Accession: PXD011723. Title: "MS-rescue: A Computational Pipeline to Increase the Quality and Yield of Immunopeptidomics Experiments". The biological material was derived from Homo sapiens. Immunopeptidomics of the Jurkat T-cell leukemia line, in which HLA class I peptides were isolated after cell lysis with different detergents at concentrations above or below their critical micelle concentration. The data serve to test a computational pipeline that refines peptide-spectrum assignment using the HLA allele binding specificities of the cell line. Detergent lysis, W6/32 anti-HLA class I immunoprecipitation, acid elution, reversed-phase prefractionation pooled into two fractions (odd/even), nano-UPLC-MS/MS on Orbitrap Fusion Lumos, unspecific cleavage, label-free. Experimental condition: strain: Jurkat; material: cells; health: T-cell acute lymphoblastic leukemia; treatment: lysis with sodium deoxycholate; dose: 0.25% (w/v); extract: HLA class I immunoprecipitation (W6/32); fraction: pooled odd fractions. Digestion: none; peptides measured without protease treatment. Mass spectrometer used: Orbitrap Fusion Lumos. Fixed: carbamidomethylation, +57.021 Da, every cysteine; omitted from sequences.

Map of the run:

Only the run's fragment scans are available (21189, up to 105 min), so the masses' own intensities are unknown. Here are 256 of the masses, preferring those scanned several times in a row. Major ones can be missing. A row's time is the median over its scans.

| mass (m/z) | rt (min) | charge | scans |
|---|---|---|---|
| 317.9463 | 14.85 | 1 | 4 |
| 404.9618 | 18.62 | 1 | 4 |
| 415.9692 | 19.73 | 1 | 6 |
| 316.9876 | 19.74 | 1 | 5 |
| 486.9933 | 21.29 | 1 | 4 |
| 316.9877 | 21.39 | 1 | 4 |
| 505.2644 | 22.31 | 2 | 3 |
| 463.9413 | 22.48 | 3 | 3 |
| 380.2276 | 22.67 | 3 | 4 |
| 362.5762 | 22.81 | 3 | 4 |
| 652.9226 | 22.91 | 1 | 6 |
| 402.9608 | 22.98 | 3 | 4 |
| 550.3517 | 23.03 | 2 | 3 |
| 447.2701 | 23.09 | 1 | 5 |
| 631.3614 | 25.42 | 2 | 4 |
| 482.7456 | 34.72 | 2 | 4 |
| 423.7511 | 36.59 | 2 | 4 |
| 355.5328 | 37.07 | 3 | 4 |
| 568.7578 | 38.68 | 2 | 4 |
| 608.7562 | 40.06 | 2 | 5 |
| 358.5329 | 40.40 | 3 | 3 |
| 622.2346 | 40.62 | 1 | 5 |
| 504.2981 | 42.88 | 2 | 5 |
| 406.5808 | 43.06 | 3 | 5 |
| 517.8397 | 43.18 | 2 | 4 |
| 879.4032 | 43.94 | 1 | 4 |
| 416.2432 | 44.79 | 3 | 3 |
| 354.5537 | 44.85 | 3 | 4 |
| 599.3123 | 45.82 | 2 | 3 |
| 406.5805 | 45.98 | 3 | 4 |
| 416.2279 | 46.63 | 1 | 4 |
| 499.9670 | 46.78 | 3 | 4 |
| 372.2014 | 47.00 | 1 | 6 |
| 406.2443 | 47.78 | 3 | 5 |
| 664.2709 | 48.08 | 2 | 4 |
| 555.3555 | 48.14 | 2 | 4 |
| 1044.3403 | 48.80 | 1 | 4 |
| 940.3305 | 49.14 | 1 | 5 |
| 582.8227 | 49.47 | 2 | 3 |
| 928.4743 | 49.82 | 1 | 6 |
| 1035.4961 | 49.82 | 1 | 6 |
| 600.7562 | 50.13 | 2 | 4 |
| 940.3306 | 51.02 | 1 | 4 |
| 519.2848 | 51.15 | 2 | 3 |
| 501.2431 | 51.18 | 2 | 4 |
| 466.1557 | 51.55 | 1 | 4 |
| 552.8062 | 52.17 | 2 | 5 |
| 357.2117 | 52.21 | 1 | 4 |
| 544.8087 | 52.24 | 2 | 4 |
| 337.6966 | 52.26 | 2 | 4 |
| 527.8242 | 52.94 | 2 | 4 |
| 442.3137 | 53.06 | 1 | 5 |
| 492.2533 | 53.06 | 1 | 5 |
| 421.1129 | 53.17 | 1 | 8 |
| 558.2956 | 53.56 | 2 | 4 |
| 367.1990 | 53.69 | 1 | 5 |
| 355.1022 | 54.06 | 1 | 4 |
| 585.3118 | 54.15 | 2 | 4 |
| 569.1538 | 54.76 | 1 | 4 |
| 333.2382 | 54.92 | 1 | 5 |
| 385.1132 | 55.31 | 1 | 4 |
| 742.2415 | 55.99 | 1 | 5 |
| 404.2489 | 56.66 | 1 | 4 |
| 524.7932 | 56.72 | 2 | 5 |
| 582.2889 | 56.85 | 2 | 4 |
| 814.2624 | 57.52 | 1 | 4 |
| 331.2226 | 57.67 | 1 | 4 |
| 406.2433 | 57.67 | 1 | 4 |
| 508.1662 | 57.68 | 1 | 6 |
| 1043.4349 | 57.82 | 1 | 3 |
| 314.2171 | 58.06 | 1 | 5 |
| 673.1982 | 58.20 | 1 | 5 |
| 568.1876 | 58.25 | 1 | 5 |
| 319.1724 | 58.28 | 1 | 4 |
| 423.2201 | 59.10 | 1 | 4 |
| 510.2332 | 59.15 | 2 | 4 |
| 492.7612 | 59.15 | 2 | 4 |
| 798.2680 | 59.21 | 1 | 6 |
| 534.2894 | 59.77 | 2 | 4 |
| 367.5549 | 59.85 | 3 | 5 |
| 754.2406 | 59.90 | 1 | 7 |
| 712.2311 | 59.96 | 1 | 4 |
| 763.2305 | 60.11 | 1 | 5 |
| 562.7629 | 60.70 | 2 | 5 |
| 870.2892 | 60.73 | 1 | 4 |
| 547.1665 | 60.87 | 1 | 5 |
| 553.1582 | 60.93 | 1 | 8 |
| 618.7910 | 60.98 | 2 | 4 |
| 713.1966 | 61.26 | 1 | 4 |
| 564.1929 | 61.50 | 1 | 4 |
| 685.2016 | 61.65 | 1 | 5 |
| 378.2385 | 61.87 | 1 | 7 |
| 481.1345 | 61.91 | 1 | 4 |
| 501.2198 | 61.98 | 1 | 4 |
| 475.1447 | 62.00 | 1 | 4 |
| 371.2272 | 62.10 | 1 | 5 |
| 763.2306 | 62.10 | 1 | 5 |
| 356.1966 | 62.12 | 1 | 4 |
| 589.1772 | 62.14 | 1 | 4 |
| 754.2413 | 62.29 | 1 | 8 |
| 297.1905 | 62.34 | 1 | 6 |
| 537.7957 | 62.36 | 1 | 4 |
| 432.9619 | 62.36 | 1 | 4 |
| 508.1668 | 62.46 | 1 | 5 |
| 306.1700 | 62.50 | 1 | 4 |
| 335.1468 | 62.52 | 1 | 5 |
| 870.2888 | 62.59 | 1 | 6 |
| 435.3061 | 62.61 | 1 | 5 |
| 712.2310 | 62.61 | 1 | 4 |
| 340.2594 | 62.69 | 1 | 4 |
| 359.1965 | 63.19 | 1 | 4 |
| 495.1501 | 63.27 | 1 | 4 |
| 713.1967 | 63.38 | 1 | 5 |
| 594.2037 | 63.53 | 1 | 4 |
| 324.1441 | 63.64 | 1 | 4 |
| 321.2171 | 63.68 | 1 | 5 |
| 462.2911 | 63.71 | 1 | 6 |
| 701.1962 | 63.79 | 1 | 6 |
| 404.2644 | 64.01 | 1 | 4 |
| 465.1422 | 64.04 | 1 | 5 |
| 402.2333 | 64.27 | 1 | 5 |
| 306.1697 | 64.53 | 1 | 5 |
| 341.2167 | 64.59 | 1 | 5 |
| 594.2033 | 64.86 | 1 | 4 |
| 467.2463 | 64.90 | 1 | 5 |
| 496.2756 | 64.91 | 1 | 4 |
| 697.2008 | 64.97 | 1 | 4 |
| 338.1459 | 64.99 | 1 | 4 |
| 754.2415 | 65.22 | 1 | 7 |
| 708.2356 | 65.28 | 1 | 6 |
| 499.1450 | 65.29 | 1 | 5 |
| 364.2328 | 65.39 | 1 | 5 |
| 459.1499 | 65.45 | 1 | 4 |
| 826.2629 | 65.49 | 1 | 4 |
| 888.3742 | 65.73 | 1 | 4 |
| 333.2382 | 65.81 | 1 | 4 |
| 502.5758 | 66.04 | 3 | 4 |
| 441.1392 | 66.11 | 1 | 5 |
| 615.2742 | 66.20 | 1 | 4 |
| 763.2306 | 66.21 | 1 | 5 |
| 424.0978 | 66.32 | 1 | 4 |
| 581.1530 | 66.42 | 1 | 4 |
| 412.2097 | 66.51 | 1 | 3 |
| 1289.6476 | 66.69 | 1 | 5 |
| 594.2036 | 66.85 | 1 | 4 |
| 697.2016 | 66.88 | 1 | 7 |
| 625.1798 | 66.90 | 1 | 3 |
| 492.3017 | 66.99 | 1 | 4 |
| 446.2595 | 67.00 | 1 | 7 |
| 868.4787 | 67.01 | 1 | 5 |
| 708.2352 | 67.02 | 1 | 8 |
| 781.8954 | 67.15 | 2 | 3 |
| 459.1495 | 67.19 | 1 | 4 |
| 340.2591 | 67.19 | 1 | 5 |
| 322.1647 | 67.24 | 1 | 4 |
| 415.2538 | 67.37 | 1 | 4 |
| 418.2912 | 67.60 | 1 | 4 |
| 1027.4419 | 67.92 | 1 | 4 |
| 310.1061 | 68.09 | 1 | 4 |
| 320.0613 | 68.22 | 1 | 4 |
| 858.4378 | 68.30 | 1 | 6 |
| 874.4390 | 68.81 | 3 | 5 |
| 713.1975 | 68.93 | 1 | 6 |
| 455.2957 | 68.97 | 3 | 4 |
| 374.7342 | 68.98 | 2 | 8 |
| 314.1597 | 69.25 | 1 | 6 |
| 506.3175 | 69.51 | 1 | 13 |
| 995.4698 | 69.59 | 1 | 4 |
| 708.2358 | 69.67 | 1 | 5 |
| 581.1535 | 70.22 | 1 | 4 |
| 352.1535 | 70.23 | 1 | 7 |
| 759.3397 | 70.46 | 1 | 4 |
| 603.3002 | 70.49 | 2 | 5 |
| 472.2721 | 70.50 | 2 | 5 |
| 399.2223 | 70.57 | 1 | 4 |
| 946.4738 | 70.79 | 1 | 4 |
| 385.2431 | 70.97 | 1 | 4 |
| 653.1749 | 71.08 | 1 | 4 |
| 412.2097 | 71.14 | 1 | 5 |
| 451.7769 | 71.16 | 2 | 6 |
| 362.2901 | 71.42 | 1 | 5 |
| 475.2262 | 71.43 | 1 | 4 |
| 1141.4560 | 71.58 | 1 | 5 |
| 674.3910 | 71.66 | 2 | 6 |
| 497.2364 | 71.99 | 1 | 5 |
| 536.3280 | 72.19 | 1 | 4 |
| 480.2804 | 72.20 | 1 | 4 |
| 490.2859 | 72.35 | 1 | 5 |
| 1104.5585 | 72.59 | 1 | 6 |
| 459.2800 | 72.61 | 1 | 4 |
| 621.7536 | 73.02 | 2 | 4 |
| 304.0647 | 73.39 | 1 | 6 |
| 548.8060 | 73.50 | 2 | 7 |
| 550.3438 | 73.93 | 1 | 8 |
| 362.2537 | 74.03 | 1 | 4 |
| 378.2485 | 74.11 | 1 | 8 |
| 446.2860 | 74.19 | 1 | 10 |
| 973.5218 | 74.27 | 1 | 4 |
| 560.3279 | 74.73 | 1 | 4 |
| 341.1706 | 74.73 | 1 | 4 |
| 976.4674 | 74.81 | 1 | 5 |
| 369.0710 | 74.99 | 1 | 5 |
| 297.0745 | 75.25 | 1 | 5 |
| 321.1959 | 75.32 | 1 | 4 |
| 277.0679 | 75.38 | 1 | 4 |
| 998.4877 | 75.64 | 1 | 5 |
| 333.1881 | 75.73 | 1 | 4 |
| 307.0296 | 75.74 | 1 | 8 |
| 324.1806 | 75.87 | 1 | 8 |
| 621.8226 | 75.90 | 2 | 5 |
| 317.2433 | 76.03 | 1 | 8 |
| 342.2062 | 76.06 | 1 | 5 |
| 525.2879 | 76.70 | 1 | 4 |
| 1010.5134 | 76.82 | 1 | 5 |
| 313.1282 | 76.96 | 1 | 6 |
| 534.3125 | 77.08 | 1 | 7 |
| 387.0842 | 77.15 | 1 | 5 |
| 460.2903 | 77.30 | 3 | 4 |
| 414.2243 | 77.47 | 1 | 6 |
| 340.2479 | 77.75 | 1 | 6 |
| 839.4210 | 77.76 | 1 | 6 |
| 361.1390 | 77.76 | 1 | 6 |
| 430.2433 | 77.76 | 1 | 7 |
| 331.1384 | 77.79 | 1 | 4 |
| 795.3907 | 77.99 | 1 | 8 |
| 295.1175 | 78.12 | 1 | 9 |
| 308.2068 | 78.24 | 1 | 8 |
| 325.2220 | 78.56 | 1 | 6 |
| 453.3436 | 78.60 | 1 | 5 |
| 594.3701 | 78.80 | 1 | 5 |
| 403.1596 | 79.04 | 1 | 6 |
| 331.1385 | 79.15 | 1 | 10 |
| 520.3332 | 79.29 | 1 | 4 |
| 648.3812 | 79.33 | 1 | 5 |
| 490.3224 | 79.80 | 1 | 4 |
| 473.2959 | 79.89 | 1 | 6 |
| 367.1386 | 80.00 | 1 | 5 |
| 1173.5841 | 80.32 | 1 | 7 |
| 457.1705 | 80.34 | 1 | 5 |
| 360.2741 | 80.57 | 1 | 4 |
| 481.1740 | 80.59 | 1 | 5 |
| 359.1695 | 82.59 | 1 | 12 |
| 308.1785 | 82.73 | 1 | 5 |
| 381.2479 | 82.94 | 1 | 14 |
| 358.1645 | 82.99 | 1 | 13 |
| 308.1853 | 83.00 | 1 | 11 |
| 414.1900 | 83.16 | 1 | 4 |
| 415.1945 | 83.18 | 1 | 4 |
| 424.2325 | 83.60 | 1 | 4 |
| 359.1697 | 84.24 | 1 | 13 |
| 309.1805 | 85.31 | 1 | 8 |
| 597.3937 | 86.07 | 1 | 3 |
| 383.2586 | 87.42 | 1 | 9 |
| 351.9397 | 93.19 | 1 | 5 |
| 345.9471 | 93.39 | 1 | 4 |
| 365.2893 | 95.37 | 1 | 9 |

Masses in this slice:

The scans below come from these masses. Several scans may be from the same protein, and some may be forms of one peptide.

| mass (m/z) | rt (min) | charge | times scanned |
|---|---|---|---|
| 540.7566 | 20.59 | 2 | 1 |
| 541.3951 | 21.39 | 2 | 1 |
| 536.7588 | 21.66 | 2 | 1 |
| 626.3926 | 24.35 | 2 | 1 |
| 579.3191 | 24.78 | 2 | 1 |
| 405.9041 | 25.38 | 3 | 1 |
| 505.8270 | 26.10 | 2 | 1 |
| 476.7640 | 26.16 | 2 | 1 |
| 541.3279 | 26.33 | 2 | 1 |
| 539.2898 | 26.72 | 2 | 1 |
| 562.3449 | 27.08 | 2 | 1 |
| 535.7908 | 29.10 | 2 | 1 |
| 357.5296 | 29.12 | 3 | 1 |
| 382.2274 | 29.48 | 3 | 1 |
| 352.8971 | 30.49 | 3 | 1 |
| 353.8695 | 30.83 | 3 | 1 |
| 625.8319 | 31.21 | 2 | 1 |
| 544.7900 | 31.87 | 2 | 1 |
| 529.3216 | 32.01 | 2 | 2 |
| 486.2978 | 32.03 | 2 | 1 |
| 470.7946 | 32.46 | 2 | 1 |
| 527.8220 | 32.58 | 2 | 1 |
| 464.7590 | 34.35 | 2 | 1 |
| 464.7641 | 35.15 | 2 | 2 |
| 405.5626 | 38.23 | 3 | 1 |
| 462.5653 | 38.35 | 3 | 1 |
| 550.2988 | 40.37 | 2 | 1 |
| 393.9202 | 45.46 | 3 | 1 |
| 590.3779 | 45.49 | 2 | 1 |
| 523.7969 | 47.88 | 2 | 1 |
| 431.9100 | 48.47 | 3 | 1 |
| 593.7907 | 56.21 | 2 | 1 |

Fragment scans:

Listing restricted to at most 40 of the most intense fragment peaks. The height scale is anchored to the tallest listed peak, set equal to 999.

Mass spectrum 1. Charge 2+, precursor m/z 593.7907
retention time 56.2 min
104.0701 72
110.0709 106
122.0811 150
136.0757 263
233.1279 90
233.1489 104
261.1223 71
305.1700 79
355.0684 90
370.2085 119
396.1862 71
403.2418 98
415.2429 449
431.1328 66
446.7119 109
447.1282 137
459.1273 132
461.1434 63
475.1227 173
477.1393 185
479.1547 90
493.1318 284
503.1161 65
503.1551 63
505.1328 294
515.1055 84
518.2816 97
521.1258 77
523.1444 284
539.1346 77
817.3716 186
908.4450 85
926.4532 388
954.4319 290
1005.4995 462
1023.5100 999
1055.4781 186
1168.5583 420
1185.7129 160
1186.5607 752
Assigned peaks:
ion	m/z
y2+ +TL	233.1489
y3+ +H	370.2085
y8+	926.4532
y9+ +P	1023.5100
b2+ +YP	261.1223
b7+	817.3716
b8+ +H	954.4319
b9+ +T	1055.4781
y8-H2O+	908.4450
y9-H2O+	1005.4995
a2+	233.1279
imm H	110.0709
imm Y	136.0757
Rank 1: YPDQEAIHTL (confidence 0.99)
Source protein: DNA-binding protein SATB2 (SATB2, Q9UPW6)

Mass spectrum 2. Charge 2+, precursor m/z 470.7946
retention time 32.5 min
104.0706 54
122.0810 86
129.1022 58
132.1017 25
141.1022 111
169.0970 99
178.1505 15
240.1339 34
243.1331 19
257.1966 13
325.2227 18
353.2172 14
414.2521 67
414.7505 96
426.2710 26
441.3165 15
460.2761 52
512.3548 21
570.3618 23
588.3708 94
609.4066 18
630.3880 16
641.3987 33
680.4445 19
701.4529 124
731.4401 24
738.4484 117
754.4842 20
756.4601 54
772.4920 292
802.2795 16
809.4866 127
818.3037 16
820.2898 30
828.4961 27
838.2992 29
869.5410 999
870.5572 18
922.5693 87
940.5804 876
Assigned peaks:
ion	m/z
y1+ +I	132.1017
y4+ +KAE	460.2761
y5+ +K	588.3708
y6+ +L	701.4529
y7+ +A	772.4920
y8+ +P	869.5410
b2+ +AP	169.0970
b3+ +A	240.1339
b4+ +L	353.2172
b6+ +KK	609.4066
b7+ +A	680.4445
b8+ +E	809.4866
y2-H2O+	243.1331
y5-H2O+	570.3618
y7-H2O+	754.4842
y8-H2O++	426.2710
a2+	141.1022
a4+	325.2227
parent+	940.5804
internal KK	257.1966
internal ALKK	441.3165
Rank 1: APALKKAEI (confidence 0.99)
Source protein: Sarcoplasmic/endoplasmic reticulum calcium ATPase 2 (ATP2A2, P16615) (or a close relative)

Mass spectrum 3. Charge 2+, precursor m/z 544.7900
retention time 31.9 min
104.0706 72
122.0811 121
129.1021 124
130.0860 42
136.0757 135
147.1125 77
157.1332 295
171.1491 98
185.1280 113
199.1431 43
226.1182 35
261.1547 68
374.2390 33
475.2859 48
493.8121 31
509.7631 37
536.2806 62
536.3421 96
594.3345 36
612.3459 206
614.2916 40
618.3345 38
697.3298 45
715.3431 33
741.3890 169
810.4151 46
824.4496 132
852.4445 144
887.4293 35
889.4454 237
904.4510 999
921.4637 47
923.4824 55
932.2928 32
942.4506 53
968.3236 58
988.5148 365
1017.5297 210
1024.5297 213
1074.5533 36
Assigned peaks:
ion	m/z
y1+ +K	147.1125
y2+ +N	261.1547
y3+ +I	374.2390
y4+ +T	475.2859
y5+ +H	612.3459
y6+ +E	741.3890
y7+ +Y	904.4510
y8+ +L	1017.5297
b2+ +AL	185.1280
b5+ +YEH	614.2916
b6+ +T	715.3431
y1-H2O+	129.1021
y1-NH3+	130.0860
y5-H2O+	594.3345
y7-NH3+	887.4293
b6-H2O+	697.3298
b7-H2O+	810.4151
a2+	157.1332
parent-NH3++	536.2806
imm Y	136.0757
Rank 1: ALYEHTINK (confidence 0.99)
Source protein: DNA-directed RNA polymerase III subunit RPC2 (POLR3B, Q9NW08)

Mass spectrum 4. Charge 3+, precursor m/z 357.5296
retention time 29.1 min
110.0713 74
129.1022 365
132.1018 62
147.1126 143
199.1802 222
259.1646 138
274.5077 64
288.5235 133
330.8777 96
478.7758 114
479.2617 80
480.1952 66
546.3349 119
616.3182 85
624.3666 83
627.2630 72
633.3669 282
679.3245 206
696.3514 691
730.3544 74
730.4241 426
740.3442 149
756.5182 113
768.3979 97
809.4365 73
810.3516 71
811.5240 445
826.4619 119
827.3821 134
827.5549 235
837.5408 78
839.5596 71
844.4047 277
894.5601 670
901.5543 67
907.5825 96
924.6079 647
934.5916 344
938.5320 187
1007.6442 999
Assigned peaks:
ion	m/z
y1+ +K	147.1126
y4+ +NFA	479.2617
y5+ +H	616.3182
y6+ +N	730.3544
y7+ +N	844.4047
y1-H2O+	129.1022
y7-NH3+	827.3821
a2+	199.1802
imm H	110.0713
Rank 1: IINNHNFAK (confidence 0.90)
Source protein: Caspase-8 (CASP8, Q14790)

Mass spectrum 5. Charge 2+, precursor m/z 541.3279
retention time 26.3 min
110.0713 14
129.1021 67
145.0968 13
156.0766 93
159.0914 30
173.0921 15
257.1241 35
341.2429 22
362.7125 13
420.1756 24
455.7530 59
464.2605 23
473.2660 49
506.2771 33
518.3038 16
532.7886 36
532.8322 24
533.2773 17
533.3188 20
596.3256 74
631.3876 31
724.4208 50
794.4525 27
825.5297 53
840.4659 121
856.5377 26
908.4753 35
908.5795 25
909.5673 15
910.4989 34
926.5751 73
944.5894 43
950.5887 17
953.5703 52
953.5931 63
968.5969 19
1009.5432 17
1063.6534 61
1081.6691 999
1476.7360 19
Assigned peaks:
ion	m/z
y1+ +H	156.0766
y2+ +T	257.1241
y7+	840.4659
b7+	825.5297
b8+ +T	926.5751
imm H	110.0713
Rank 1: KLSQRVITH (confidence 0.99)
Source protein: T-cell surface antigen CD2 (CD2, P06729)

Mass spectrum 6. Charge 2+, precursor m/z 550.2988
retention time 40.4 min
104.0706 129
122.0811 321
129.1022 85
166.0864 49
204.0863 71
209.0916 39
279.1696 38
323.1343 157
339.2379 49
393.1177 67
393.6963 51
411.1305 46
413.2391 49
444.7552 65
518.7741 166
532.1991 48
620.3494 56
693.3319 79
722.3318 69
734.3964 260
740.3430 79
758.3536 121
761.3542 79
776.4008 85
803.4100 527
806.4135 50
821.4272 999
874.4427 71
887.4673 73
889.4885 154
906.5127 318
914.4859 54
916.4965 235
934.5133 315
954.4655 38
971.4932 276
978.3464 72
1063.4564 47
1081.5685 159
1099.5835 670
Assigned peaks:
ion	m/z
y1+ +F	166.0864
y2+ +L	279.1696
y7+	761.3542
y8+ +I	874.4427
y9+ +P	971.4932
b3+ +KPI	339.2379
b6+ +SGH	620.3494
b7+ +N	734.3964
b8+ +S	821.4272
b9+ +L	934.5133
y9-NH3+	954.4655
b8-H2O+	803.4100
b9-H2O+	916.4965
a9+	906.5127
parent+	1099.5835
Rank 1: KPISGHNSLF (confidence 0.99)
Source protein: T cell receptor beta variable 12-3 (TRBV12-3, P01733)

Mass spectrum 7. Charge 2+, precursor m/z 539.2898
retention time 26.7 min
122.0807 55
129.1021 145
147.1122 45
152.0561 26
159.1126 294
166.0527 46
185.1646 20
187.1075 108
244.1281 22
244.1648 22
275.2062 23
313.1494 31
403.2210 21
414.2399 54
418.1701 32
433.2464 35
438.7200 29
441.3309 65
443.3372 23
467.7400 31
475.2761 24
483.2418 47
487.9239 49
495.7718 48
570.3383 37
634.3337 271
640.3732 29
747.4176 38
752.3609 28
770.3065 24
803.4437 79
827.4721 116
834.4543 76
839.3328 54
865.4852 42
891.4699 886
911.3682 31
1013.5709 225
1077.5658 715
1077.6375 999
Assigned peaks:
ion	m/z
y1+ +K	147.1122
y5+	634.3337
y6+ +I	747.4176
y7+ +S	834.4543
y8+ +G	891.4699
y9++ +V	495.7718
b2+ +SV	187.1075
b3+ +G	244.1281
y1-H2O+	129.1021
y5-CH4SO+	570.3383
y8-CH4SO+	827.4721
b4-H2O+	313.1494
a2+	159.1126
parent+	1077.5658
Rank 1: SVGSIPRSM[+15.9949]K (confidence 0.99)
Source protein: DNA helicase MCM9 (MCM9, Q9NXL9)

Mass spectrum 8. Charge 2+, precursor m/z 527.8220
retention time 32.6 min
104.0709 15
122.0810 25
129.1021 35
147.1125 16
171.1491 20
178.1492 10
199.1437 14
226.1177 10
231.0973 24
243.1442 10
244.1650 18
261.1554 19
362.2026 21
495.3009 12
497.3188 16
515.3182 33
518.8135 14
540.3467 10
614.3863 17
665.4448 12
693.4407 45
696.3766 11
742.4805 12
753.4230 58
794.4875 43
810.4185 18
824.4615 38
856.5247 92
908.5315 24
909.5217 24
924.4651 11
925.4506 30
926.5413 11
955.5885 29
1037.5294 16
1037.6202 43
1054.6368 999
Assigned peaks:
ion	m/z
y1+ +K	147.1125
y2+ +N	261.1554
y3+ +T	362.2026
b4+	497.3188
b6+ +PV	693.4407
b7+ +T	794.4875
b8+ +N	908.5315
y1-H2O+	129.1021
y2-H2O+	243.1442
a6+	665.4448
parent-H2O++	518.8135
parent+	1054.6368
Rank 1: ILRNPVTNK (confidence 0.90)
Source protein: U2 small nuclear ribonucleoprotein A' (SNRPA1, P09661)
Likely also present: VVNKVPLTGK/2 at m/z 527.84, with b2+ 199.1437, y5+ 515.3182, b5+ 540.3467, y6+ 614.3863, y7+ 742.4805, y8+ 856.5247, y9+ 955.5885

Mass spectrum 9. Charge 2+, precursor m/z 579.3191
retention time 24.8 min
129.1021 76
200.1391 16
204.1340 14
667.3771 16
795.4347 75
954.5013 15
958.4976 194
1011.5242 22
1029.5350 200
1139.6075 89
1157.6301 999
Assigned peaks:
ion	m/z
y2+ +GK	204.1340
y6+	667.3771
y8+ +GA	795.4347
y9+ +Y	958.4976
y10+ +A	1029.5350
b2+ +KA	200.1391
b9+	954.5013
b10+ +G	1011.5242
y1-H2O+	129.1021
parent+	1157.6301
Rank 1: KAYGASKTFGK (confidence 0.99)
Source protein: Replication protein A 70 kDa DNA-binding subunit (RPA1, P27694)

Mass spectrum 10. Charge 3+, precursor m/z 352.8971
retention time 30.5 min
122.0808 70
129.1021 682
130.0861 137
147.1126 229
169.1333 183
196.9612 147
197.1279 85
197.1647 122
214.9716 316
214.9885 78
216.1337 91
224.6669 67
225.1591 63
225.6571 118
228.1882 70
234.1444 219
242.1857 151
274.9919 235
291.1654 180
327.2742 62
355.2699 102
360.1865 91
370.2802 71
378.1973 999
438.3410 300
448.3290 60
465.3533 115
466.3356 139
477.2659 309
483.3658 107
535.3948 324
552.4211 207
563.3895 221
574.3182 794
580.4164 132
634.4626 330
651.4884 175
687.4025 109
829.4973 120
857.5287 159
Assigned peaks:
ion	m/z
y1+ +K	147.1126
y2+ +S	234.1444
y3+ +G	291.1654
y4+ +S	378.1973
y5+ +V	477.2659
y6+ +P	574.3182
y7+ +I	687.4025
b2+ +KL	242.1857
b3+ +K	370.2802
b4+ +I	483.3658
b5+ +P	580.4164
y1-H2O+	129.1021
y1-NH3+	130.0861
y2-H2O+	216.1337
y4-H2O+	360.1865
b2-NH3+	225.1591
b4-H2O+	465.3533
b4-NH3+	466.3356
b5-NH3+	563.3895
a5+	552.4211
internal PV-CO	169.1333
internal PV	197.1279
internal LKI	355.2699
Rank 1: KLKIPVSGSK (confidence 0.99)
Source protein: Cytochrome c oxidase assembly factor 1 homolog (COA1, Q9GZY4)

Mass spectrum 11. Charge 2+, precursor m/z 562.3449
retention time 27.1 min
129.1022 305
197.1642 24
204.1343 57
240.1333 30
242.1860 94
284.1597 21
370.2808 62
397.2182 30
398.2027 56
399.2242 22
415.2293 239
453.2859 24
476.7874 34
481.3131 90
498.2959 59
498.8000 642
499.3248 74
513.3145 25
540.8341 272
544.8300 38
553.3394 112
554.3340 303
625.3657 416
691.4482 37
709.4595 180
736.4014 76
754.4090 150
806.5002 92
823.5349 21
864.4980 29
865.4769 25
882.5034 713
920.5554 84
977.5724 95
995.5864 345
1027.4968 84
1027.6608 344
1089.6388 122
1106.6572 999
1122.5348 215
Assigned peaks:
ion	m/z
y2+ +GK	204.1343
y4+ +PN	415.2293
y6+ +PL	625.3657
y7+ +E	754.4090
y8+ +K	882.5034
y9+ +L	995.5864
y9++	498.2959
b2+ +KL	242.1860
b3+ +K	370.2808
b4+ +E	499.3248
b6+ +PL	709.4595
b8+ +PN	920.5554
b9+ +G	977.5724
y1-H2O+	129.1022
y4-H2O+	397.2182
y4-NH3+	398.2027
y7-H2O+	736.4014
y8-H2O+	864.4980
y8-NH3+	865.4769
b4-H2O+	481.3131
b6-H2O+	691.4482
parent-H2O++	553.3394
Rank 1: KLKEPLPNGK (confidence 0.99)
Source protein: Lysine-specific demethylase 5B (KDM5B, Q9UGL1)

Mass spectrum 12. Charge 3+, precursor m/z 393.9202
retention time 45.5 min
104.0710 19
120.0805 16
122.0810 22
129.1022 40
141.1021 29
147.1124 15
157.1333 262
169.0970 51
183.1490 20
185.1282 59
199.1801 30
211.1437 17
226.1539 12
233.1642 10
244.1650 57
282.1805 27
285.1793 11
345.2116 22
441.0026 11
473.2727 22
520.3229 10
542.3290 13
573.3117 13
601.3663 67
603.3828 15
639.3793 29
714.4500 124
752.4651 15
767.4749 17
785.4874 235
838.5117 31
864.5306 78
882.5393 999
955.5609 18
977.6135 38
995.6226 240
Assigned peaks:
ion	m/z
y1+ +K	147.1124
y2+ +P	244.1650
y3+ +T	345.2116
y4+ +Q	473.2727
y5+ +K	601.3663
y6+ +L	714.4500
y7+ +A	785.4874
y8+ +P	882.5393
y9+ +L	995.6226
b2+ +AI	185.1282
y1-H2O+	129.1022
y2-H2O+	226.1539
y7-H2O+	767.4749
y8-H2O+	864.5306
y9-H2O+	977.6135
a2+	157.1333
internal PA-CO	141.1021
internal PA	169.0970
internal LP-CO	183.1490
internal LP	211.1437
internal LPA	282.1805
internal PALKQT	639.3793
Rank 1: AILPALKQTPK (confidence 0.99)
Source protein: Coiled-coil domain-containing protein 74A (CCDC74A, Q96AQ1) (or a close relative)

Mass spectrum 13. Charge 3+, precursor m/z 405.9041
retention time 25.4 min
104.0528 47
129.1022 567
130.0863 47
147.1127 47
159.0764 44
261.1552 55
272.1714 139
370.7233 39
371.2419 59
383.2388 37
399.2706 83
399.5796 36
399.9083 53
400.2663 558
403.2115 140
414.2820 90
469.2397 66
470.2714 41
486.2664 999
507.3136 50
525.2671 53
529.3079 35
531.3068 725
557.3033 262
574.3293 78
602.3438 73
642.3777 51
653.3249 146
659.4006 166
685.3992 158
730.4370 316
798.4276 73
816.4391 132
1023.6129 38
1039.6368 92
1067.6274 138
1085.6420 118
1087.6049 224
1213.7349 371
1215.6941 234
Assigned peaks:
ion	m/z
y1+ +K	147.1127
y3+ +PR	400.2663
y4+ +M	531.3068
y5+ +K	659.4006
y6+ +A	730.4370
b3+ +RTL	371.2419
b4+ +D	486.2664
b5+ +A	557.3033
b6+ +K	685.3992
b7+ +M	816.4391
y1-H2O+	129.1022
y1-NH3+	130.0863
y3-NH3+	383.2388
y5-NH3+	642.3777
b4-NH3+	469.2397
b7-H2O+	798.4276
a5+	529.3079
parent+	1215.6941
imm M	104.0528
Rank 1: RTLDAKMPRK (confidence 0.99)
Source protein: La-related protein 1 (LARP1, Q6PKG0)

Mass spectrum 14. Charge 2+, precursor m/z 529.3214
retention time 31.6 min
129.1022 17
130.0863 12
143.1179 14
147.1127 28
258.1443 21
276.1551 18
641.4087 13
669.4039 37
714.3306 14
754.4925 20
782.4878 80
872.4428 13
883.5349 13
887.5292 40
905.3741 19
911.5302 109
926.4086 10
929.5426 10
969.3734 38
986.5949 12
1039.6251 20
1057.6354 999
Assigned peaks:
ion	m/z
y1+ +K	147.1127
y2+ +E	276.1551
y7+	887.5292
y8+ +V	986.5949
b6+	669.4039
b7+ +L	782.4878
b8+ +E	911.5302
y1-H2O+	129.1022
y1-NH3+	130.0863
y2-H2O+	258.1443
a2+	143.1179
a6+	641.4087
a7+	754.4925
a8+	883.5349
parent+	1057.6354
Rank 1: AVQRTLLEK (confidence 0.90); AVRGSVVLEK (confidence 0.05)
The evidence is split between these peptides.
Source protein: CD99 antigen (CD99, P14209)

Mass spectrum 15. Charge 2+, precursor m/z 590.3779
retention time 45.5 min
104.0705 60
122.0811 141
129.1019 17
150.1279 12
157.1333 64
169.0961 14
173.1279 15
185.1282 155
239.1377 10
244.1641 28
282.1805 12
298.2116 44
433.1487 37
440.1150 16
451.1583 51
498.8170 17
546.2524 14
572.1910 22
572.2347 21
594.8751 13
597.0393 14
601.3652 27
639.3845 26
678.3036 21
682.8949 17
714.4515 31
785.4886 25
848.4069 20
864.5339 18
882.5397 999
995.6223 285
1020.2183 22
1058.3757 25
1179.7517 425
The same neutral mass as scan 12, at another charge and at about the same time. Recurring here: that scan's b2+, y2+, y5+, y6+, y7+, y8+ and y9+.
Assigned peaks:
ion	m/z
y2+ +PK	244.1641
y5+ +KQT	601.3652
y6+ +L	714.4515
y7+ +A	785.4886
y8+ +P	882.5397
y9+ +L	995.6223
b2+ +AI	185.1282
b3+ +L	298.2116
y1-H2O+	129.1019
y8-H2O+	864.5339
a2+	157.1333
internal PA	169.0961
internal LPA	282.1805
internal PALKQT	639.3845
Rank 1: AILPALKQTPK (confidence 0.99)
Source protein: Coiled-coil domain-containing protein 74A (CCDC74A, Q96AQ1) (or a close relative)

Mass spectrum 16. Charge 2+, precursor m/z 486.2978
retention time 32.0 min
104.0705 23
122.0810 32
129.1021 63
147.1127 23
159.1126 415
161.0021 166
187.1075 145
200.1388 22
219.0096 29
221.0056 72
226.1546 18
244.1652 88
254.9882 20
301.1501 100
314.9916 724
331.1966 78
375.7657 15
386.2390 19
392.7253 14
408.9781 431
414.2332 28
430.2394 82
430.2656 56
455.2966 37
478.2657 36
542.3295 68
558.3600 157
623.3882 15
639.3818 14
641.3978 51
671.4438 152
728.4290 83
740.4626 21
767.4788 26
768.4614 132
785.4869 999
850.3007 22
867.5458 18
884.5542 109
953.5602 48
Assigned peaks:
ion	m/z
y1+ +K	147.1127
y2+ +P	244.1652
y3+ +S	331.1966
y4+ +V	430.2656
y5+ +K	558.3600
y6+ +L	671.4438
y7+ +N	785.4869
y8+ +V	884.5542
b2+ +SV	187.1075
b3+ +N	301.1501
b4+ +L	414.2332
b5+ +K	542.3295
b6+ +V	641.3978
b7+ +S	728.4290
y1-H2O+	129.1021
y2-H2O+	226.1546
y7-H2O+	767.4788
y7-NH3+	768.4614
b6-H2O+	623.3882
a2+	159.1126
a4+	386.2390
internal VNLK	455.2966
Rank 1: SVNLKVSPK (confidence 0.99)
Source protein: PC4 and SFRS1-interacting protein (PSIP1, O75475)

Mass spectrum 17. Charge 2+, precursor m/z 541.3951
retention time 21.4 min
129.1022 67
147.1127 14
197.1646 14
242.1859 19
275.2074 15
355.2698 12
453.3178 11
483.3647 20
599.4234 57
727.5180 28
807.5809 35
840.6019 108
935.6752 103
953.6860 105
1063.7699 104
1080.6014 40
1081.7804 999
Assigned peaks:
ion	m/z
y1+ +K	147.1127
y2+ +K	275.2074
y5+ +PVK	599.4234
y6+ +K	727.5180
y7+ +L	840.6019
y8+ +I	953.6860
b2+ +KI	242.1859
b3+ +L	355.2698
b4+ +K	483.3647
b7+ +PVK	807.5809
b8+ +K	935.6752
y1-H2O+	129.1022
parent+	1081.7804
internal KPVK	453.3178
Rank 1: KILKPVKKK (confidence 0.99)
Source protein: Casein kinase II subunit alpha (CSNK2A1, P68400) (or a close relative)

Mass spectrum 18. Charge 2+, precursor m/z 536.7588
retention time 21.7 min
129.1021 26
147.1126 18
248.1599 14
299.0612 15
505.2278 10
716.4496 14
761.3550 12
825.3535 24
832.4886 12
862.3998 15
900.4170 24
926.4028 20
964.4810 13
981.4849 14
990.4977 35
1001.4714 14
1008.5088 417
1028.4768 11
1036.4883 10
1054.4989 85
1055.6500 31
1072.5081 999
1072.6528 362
Assigned peaks:
ion	m/z
y1+ +K	147.1126
y2+ +T	248.1599
y7+	900.4170
y8+ +T	1001.4714
b7+	825.3535
b8+ +T	926.4028
y1-H2O+	129.1021
b7-CH4SO+	761.3550
b8-CH4SO+	862.3998
parent+	1072.5081
Rank 1: ATYREGM[+15.9949]TK (confidence 0.90)
Source protein: Proteasome subunit beta type-6 (PSMB6, P28072)

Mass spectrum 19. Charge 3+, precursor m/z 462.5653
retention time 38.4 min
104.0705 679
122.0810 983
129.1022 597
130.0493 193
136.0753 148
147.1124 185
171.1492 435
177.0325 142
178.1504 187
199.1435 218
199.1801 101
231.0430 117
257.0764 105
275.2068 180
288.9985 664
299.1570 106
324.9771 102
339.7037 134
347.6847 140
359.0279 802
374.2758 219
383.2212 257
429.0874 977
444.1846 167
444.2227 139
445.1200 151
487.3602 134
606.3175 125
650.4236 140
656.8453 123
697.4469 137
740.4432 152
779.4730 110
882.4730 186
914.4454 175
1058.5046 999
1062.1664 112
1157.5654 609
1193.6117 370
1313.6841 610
Assigned peaks: none
Rank 1: not identified

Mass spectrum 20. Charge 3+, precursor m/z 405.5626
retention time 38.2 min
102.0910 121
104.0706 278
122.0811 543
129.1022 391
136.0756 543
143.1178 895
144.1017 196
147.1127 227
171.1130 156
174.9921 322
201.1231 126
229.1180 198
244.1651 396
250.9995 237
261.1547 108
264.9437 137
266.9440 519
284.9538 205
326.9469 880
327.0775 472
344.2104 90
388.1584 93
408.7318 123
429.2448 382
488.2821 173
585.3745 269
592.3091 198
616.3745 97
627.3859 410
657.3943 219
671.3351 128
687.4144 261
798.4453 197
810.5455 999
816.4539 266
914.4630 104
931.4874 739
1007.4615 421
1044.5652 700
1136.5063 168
Assigned peaks:
ion	m/z
y1+ +K	147.1127
y2+ +N	261.1547
y4+ +NI	488.2821
y5+ +K	616.3745
y6+ +A	687.4144
y6++	344.2104
y7+ +E	816.4539
y7++	408.7318
y8+ +D	931.4874
y9+ +L	1044.5652
b2+ +AV	171.1130
y1-H2O+	129.1022
y7-H2O+	798.4453
y8-NH3+	914.4630
a2+	143.1178
Rank 1: AVLDEAKNINK (confidence 0.99)
Source protein: Kinesin-1 heavy chain (KIF5B, P33176) (or a close relative)

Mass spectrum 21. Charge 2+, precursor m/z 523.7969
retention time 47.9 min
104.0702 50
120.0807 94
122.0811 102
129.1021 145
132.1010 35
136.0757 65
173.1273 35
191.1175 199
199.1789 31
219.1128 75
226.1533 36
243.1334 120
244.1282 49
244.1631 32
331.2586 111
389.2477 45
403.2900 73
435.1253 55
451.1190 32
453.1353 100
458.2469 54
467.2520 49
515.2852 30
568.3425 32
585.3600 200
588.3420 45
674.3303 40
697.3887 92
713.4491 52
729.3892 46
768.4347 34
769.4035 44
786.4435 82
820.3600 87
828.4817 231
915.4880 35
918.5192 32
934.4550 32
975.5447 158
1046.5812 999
Assigned peaks:
ion	m/z
y1+ +L	132.1010
y5+	585.3600
y6+ +K	713.4491
y7+ +D	828.4817
y8+ +F	975.5447
b2+ +AF	219.1128
b7+	786.4435
b8+ +E	915.4880
b8++	458.2469
y2-H2O+	243.1334
b7-H2O+	768.4347
a2+	191.1175
parent-NH3++	515.2852
parent+	1046.5812
imm F	120.0807
Rank 1: AFDKPKVEL (confidence 0.99)
Source protein: Adenosine deaminase (ADA, P00813)

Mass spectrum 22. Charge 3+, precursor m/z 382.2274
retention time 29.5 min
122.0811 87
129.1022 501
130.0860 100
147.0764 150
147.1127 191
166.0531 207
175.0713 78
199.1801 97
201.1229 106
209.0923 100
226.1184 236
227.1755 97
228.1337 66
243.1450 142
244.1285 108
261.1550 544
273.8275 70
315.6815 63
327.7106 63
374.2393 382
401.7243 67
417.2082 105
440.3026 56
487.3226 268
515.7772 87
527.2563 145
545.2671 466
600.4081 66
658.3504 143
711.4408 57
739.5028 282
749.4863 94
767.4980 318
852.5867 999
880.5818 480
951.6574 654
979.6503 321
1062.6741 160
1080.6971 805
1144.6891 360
Assigned peaks:
ion	m/z
y1+ +K	147.1127
y2+ +N	261.1550
y3+ +I	374.2393
y4+ +L	487.3226
y5+ +I	600.4081
b2+ +SS	175.0713
b4+ +NK	417.2082
b5+ +Q	545.2671
b6+ +I	658.3504
y1-H2O+	129.1022
y1-NH3+	130.0860
y2-H2O+	243.1450
y2-NH3+	244.1285
y6-NH3+	711.4408
b5-H2O+	527.2563
a2+	147.0764
Rank 1: SSNKQILINK (confidence 0.99)
Source protein: DNA endonuclease RBBP8 (RBBP8, Q99708)

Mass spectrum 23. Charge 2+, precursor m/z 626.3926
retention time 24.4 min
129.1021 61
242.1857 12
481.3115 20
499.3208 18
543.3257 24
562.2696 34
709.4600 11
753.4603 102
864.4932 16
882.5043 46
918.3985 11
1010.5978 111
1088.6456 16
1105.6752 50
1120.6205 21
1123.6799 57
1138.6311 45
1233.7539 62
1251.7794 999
Against scan 11, the neutral mass is about 128.10 Da heavier. Recurring here: that scan's b2+, b4+ and b6+. Moved by the same mass: scan 11's b9+ to 1105.6752 (b10+ here), y4+ to 543.3257 (y5+ here), y6+ to 753.4603 (y7+ here), y7+ to 882.5043 (y8+ here), y8+ to 1010.5978 (y9+ here).
Assigned peaks:
ion	m/z
y5+	543.3257
y7+ +PL	753.4603
y8+ +E	882.5043
y9+ +K	1010.5978
y10+ +L	1123.6799
b2+ +KL	242.1857
b4+ +KE	499.3208
b6+ +PL	709.4600
b10+	1105.6752
y1-H2O+	129.1021
y8-H2O+	864.4932
b4-H2O+	481.3115
b10-NH3+	1088.6456
parent+	1251.7794
Rank 1: KLKEPLPNGKK (confidence 0.99)
Source protein: Lysine-specific demethylase 5B (KDM5B, Q9UGL1)

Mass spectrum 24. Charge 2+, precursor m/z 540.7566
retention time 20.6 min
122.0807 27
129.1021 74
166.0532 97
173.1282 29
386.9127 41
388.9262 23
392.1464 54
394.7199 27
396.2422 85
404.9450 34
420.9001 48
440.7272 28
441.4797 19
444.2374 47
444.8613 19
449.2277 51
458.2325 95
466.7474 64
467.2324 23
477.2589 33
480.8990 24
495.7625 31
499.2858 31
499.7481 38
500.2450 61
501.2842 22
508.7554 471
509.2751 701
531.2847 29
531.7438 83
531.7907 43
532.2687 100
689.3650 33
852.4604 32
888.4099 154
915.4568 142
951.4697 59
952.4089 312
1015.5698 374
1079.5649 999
Assigned peaks: none
Rank 1: no reliable match

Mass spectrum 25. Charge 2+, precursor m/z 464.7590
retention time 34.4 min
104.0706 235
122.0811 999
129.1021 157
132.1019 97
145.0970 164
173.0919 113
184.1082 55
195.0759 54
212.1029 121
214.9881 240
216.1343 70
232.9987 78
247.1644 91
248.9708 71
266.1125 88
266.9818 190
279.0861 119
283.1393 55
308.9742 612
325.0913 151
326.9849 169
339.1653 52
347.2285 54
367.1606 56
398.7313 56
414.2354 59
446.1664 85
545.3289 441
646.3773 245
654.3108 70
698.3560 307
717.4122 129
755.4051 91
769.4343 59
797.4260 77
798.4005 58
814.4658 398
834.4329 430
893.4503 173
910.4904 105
Assigned peaks:
ion	m/z
y1+ +L	132.1019
y3+ +SK	347.2285
y5+ +PT	545.3289
y6+ +T	646.3773
y7+ +A	717.4122
y8+ +P	814.4658
b2+ +NP	212.1029
b3+ +A	283.1393
y8-H2O++	398.7313
b2-NH3+	195.0759
b3-NH3+	266.1125
b4-NH3+	367.1606
a2+	184.1082
internal PTSK	414.2354
Rank 1: NPATPTSKL (confidence 0.99)
Source protein: UPF0711 protein C18orf21 (C18orf21, Q32NC0)

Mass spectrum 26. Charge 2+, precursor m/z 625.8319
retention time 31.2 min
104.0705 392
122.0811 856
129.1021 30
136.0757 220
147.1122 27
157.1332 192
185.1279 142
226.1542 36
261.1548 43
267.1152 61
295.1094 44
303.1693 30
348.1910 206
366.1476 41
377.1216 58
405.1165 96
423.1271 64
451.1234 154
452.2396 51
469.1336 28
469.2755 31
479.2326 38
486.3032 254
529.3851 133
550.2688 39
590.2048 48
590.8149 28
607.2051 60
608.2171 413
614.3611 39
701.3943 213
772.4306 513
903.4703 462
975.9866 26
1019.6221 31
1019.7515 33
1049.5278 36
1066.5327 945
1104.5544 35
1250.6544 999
Assigned peaks:
ion	m/z
y1+ +K	147.1122
y2+ +N	261.1548
y4+ +PK	486.3032
y5+ +Q	614.3611
y6+ +S	701.3943
y7+ +A	772.4306
y8+ +M	903.4703
y8++	452.2396
y9+ +Y	1066.5327
b2+ +AL	185.1279
b3+ +Y	348.1910
b4+ +M	479.2326
b5+ +A	550.2688
b10+	1104.5544
y1-H2O+	129.1021
y4-NH3+	469.2755
a2+	157.1332
parent+	1250.6544
internal PK	226.1542
internal YM-CO	267.1152
internal YM	295.1094
internal YMA	366.1476
imm Y	136.0757
Rank 1: ALYMASQPKNK (confidence 0.99)
Source protein: Cytochrome c oxidase subunit 7A2-like, mitochondrial (COX7A2L, O14548)

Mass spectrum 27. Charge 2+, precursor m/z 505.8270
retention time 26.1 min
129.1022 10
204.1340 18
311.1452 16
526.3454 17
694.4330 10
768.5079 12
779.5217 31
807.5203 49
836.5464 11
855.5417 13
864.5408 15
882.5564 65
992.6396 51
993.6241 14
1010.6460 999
Assigned peaks:
ion	m/z
y2+ +GK	204.1340
y8+	882.5564
b4+	526.3454
b7+ +LAP	807.5203
b8+ +G	864.5408
y1-H2O+	129.1022
a7+	779.5217
a8+	836.5464
parent+	1010.6460
Rank 1: KQRILAPGK (confidence 0.90)
Source protein: Vesicular glutamate transporter 2 (SLC17A6, Q9P2U8)

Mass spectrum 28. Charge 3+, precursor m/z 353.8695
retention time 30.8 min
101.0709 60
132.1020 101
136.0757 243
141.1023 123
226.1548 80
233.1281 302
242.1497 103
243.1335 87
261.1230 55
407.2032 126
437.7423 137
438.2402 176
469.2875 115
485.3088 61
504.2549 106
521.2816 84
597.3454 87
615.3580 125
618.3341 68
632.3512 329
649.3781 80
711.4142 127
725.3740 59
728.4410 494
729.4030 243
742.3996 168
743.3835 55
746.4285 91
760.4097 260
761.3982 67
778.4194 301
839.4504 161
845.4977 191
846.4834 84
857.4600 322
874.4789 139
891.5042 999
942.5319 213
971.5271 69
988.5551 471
Assigned peaks: none
Rank 1: unidentified

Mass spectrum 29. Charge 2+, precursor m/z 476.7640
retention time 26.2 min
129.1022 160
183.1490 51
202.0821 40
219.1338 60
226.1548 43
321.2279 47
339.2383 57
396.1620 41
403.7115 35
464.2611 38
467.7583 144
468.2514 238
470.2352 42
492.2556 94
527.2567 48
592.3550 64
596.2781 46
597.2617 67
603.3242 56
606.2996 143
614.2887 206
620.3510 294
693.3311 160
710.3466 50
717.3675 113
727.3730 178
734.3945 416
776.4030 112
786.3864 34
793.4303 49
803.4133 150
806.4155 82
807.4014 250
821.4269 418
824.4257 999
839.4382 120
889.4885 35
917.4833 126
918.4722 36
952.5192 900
Against scan 6, this peptide measures about 147.07 Da lighter. Shared peaks include scan 6's b3+, b6+, b7+ and b8+. Moved by the same mass: scan 6's y7+ to 614.2887 (y6+ here), y8+ to 727.3730 (y7+ here), y9+ to 824.4257 (y8+ here).
Assigned peaks:
ion	m/z
y2+ +SL	219.1338
y4+ +HN	470.2352
y5+ +G	527.2567
y6+ +S	614.2887
y7+ +I	727.3730
y8+ +P	824.4257
b2+ +KP	226.1548
b3+ +I	339.2383
b6+ +SGH	620.3510
b7+ +N	734.3945
b8+ +S	821.4269
y6-H2O+	596.2781
y6-NH3+	597.2617
y7-NH3+	710.3466
y8-H2O+	806.4155
y8-NH3+	807.4014
y8-H2O++	403.7115
b3-H2O+	321.2279
b6-NH3+	603.3242
b7-NH3+	717.3675
b8-H2O+	803.4133
a6+	592.3550
a8+	793.4303
parent-H2O++	467.7583
parent-NH3++	468.2514
parent+	952.5192
internal NS	202.0821
internal SGHN	396.1620
internal PISGH	492.2556
internal PISGHN	606.2996
Rank 1: KPISGHNSL (confidence 0.99)
Source protein: T cell receptor beta variable 12-3 (TRBV12-3, P01733)

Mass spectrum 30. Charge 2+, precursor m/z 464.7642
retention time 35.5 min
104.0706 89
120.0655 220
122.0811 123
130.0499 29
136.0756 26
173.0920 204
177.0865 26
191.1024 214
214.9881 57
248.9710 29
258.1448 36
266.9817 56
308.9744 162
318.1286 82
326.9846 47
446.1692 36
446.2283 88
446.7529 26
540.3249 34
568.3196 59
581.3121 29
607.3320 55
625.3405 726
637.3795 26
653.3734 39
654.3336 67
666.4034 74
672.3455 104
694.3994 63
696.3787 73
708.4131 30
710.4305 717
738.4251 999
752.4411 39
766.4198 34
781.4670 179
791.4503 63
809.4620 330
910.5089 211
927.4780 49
Assigned peaks:
ion	m/z
y1+ +T	120.0655
y2+ +A	191.1024
b6+	568.3196
b7+ +G	625.3405
b8+ +I	738.4251
b9+ +A	809.4620
y2-H2O+	173.0920
b7-H2O+	607.3320
b9-H2O+	791.4503
a6+	540.3249
a8+	710.4305
a9+	781.4670
Rank 1: TPRGGVGIAT (confidence 0.90)
Source protein: Kelch-like protein 8 (KLHL8, Q9P2G9)

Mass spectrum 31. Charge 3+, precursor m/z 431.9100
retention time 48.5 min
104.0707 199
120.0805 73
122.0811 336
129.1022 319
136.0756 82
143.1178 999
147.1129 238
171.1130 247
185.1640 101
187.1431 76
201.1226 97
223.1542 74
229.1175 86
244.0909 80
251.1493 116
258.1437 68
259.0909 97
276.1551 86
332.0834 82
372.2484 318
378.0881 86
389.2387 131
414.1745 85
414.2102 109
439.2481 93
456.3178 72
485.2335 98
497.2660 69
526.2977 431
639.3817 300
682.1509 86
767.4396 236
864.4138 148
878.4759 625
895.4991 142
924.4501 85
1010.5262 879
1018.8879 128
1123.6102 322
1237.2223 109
Assigned peaks:
ion	m/z
y1+ +K	147.1129
y2+ +E	276.1551
y3+ +L	389.2387
y4+ +H	526.2977
y5+ +I	639.3817
y6+ +Q	767.4396
y7+ +Q	895.4991
y8+ +D	1010.5262
y9+ +L	1123.6102
b2+ +AV	171.1130
y1-H2O+	129.1022
y2-H2O+	258.1437
y7-NH3+	878.4759
y7-H2O++	439.2481
a2+	143.1178
internal LD-CO	201.1226
internal IH-CO	223.1542
internal LD	229.1175
internal DQ	244.0909
internal IH	251.1493
internal LDQQ	485.2335
Rank 1: AVLDQQIHLEK (confidence 0.99)
Source protein: Tubulin epsilon and delta complex protein 2 (TEDC2, Q7L2K0)

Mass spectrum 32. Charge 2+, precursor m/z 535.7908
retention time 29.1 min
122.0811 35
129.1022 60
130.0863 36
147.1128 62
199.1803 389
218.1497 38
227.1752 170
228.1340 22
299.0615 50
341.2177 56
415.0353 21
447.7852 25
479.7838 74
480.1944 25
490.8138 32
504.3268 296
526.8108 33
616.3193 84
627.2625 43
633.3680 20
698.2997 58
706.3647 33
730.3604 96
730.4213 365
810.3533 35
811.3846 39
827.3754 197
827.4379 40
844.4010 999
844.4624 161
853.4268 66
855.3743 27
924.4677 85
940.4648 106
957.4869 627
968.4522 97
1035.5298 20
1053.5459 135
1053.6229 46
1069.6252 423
Same neutral mass as scan 4, in a different charge state and at about the same time. Recurring here: that scan's y1+, y5+, y6+ and y7+.
Assigned peaks:
ion	m/z
y1+ +K	147.1128
y2+ +A	218.1497
y5+ +HNF	616.3193
y6+ +N	730.3604
y7+ +N	844.4010
y8+ +I	957.4869
b2+ +II	227.1752
b3+ +N	341.2177
b6+ +NHN	706.3647
b7+ +F	853.4268
b8+ +A	924.4677
y1-H2O+	129.1022
y1-NH3+	130.0863
y7-NH3+	827.3754
y8-NH3+	940.4648
a2+	199.1803
internal IN	228.1340
internal NNHN	480.1944
Rank 1: IINNHNFAK (confidence 0.99)
Source protein: Caspase-8 (CASP8, Q14790)

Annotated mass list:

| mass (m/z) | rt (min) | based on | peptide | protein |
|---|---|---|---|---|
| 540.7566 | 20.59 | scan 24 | no label | - |
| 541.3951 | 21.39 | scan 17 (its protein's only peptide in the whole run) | KILKPVKKK | CSNK2A1 (or a close relative) (rests on one peptide) |
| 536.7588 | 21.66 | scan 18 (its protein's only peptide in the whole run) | ATYREGM[+15.9949]TK | PSMB6 (rests on one peptide) |
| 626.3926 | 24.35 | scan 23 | KLKEPLPNGKK | KDM5B |
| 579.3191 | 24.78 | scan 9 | KAYGASKTFGK | RPA1 |
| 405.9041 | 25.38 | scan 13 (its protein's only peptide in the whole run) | RTLDAKMPRK | LARP1 (rests on one peptide) |
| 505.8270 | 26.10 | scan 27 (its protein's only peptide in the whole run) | KQRILAPGK | SLC17A6 (rests on one peptide) |
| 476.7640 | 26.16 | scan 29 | KPISGHNSL | TRBV12-3 |
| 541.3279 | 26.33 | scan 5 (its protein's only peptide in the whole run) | KLSQRVITH | CD2 (rests on one peptide) |
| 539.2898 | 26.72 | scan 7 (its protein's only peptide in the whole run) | SVGSIPRSM[+15.9949]K | MCM9 (rests on one peptide) |
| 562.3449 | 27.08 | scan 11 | KLKEPLPNGK | KDM5B |
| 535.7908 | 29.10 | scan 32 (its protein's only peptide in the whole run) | IINNHNFAK | CASP8 (rests on one peptide) |
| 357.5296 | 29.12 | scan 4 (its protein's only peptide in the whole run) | IINNHNFAK | CASP8 (rests on one peptide) |
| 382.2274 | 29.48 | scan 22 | SSNKQILINK | RBBP8 |
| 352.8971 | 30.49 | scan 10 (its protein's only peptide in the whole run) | KLKIPVSGSK | COA1 (rests on one peptide) |
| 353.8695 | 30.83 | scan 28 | no label | - |
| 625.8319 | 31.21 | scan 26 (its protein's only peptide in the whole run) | ALYMASQPKNK | COX7A2L (rests on one peptide) |
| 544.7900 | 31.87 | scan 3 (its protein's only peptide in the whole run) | ALYEHTINK | POLR3B (rests on one peptide) |
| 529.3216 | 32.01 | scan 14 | AVQRTLLEK | CD99 |
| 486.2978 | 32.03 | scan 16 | SVNLKVSPK | PSIP1 |
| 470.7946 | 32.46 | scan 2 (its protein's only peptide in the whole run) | APALKKAEI | ATP2A2 (or a close relative) (rests on one peptide) |
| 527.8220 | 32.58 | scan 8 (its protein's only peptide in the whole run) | ILRNPVTNK | SNRPA1 (rests on one peptide) |
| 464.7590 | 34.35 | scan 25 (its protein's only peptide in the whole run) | NPATPTSKL | C18orf21 (rests on one peptide) |
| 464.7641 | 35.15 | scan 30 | TPRGGVGIAT | KLHL8 |
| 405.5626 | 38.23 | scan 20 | AVLDEAKNINK | KIF5B (or a close relative) |
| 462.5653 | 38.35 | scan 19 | no label | - |
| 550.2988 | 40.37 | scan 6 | KPISGHNSLF | TRBV12-3 |
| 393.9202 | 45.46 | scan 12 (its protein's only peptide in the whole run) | AILPALKQTPK | CCDC74A (or a close relative) (rests on one peptide) |
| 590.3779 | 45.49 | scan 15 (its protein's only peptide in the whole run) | AILPALKQTPK | CCDC74A (or a close relative) (rests on one peptide) |
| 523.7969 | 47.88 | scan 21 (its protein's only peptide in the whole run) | AFDKPKVEL | ADA (rests on one peptide) |
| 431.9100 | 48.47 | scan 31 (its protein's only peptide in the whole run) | AVLDQQIHLEK | TEDC2 (rests on one peptide) |
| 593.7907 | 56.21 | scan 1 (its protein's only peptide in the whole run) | YPDQEAIHTL | SATB2 (rests on one peptide) |

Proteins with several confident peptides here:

- Scans 6 and 29: 2 peptides of T cell receptor beta variable 12-3 (TRBV12-3, P01733). These scans cover residues 43-52 of its 115 residues.
- Scans 11 and 23: 2 peptides of Lysine-specific demethylase 5B (KDM5B, Q9UGL1). These scans cover residues 1107-1117 of its 1544 residues.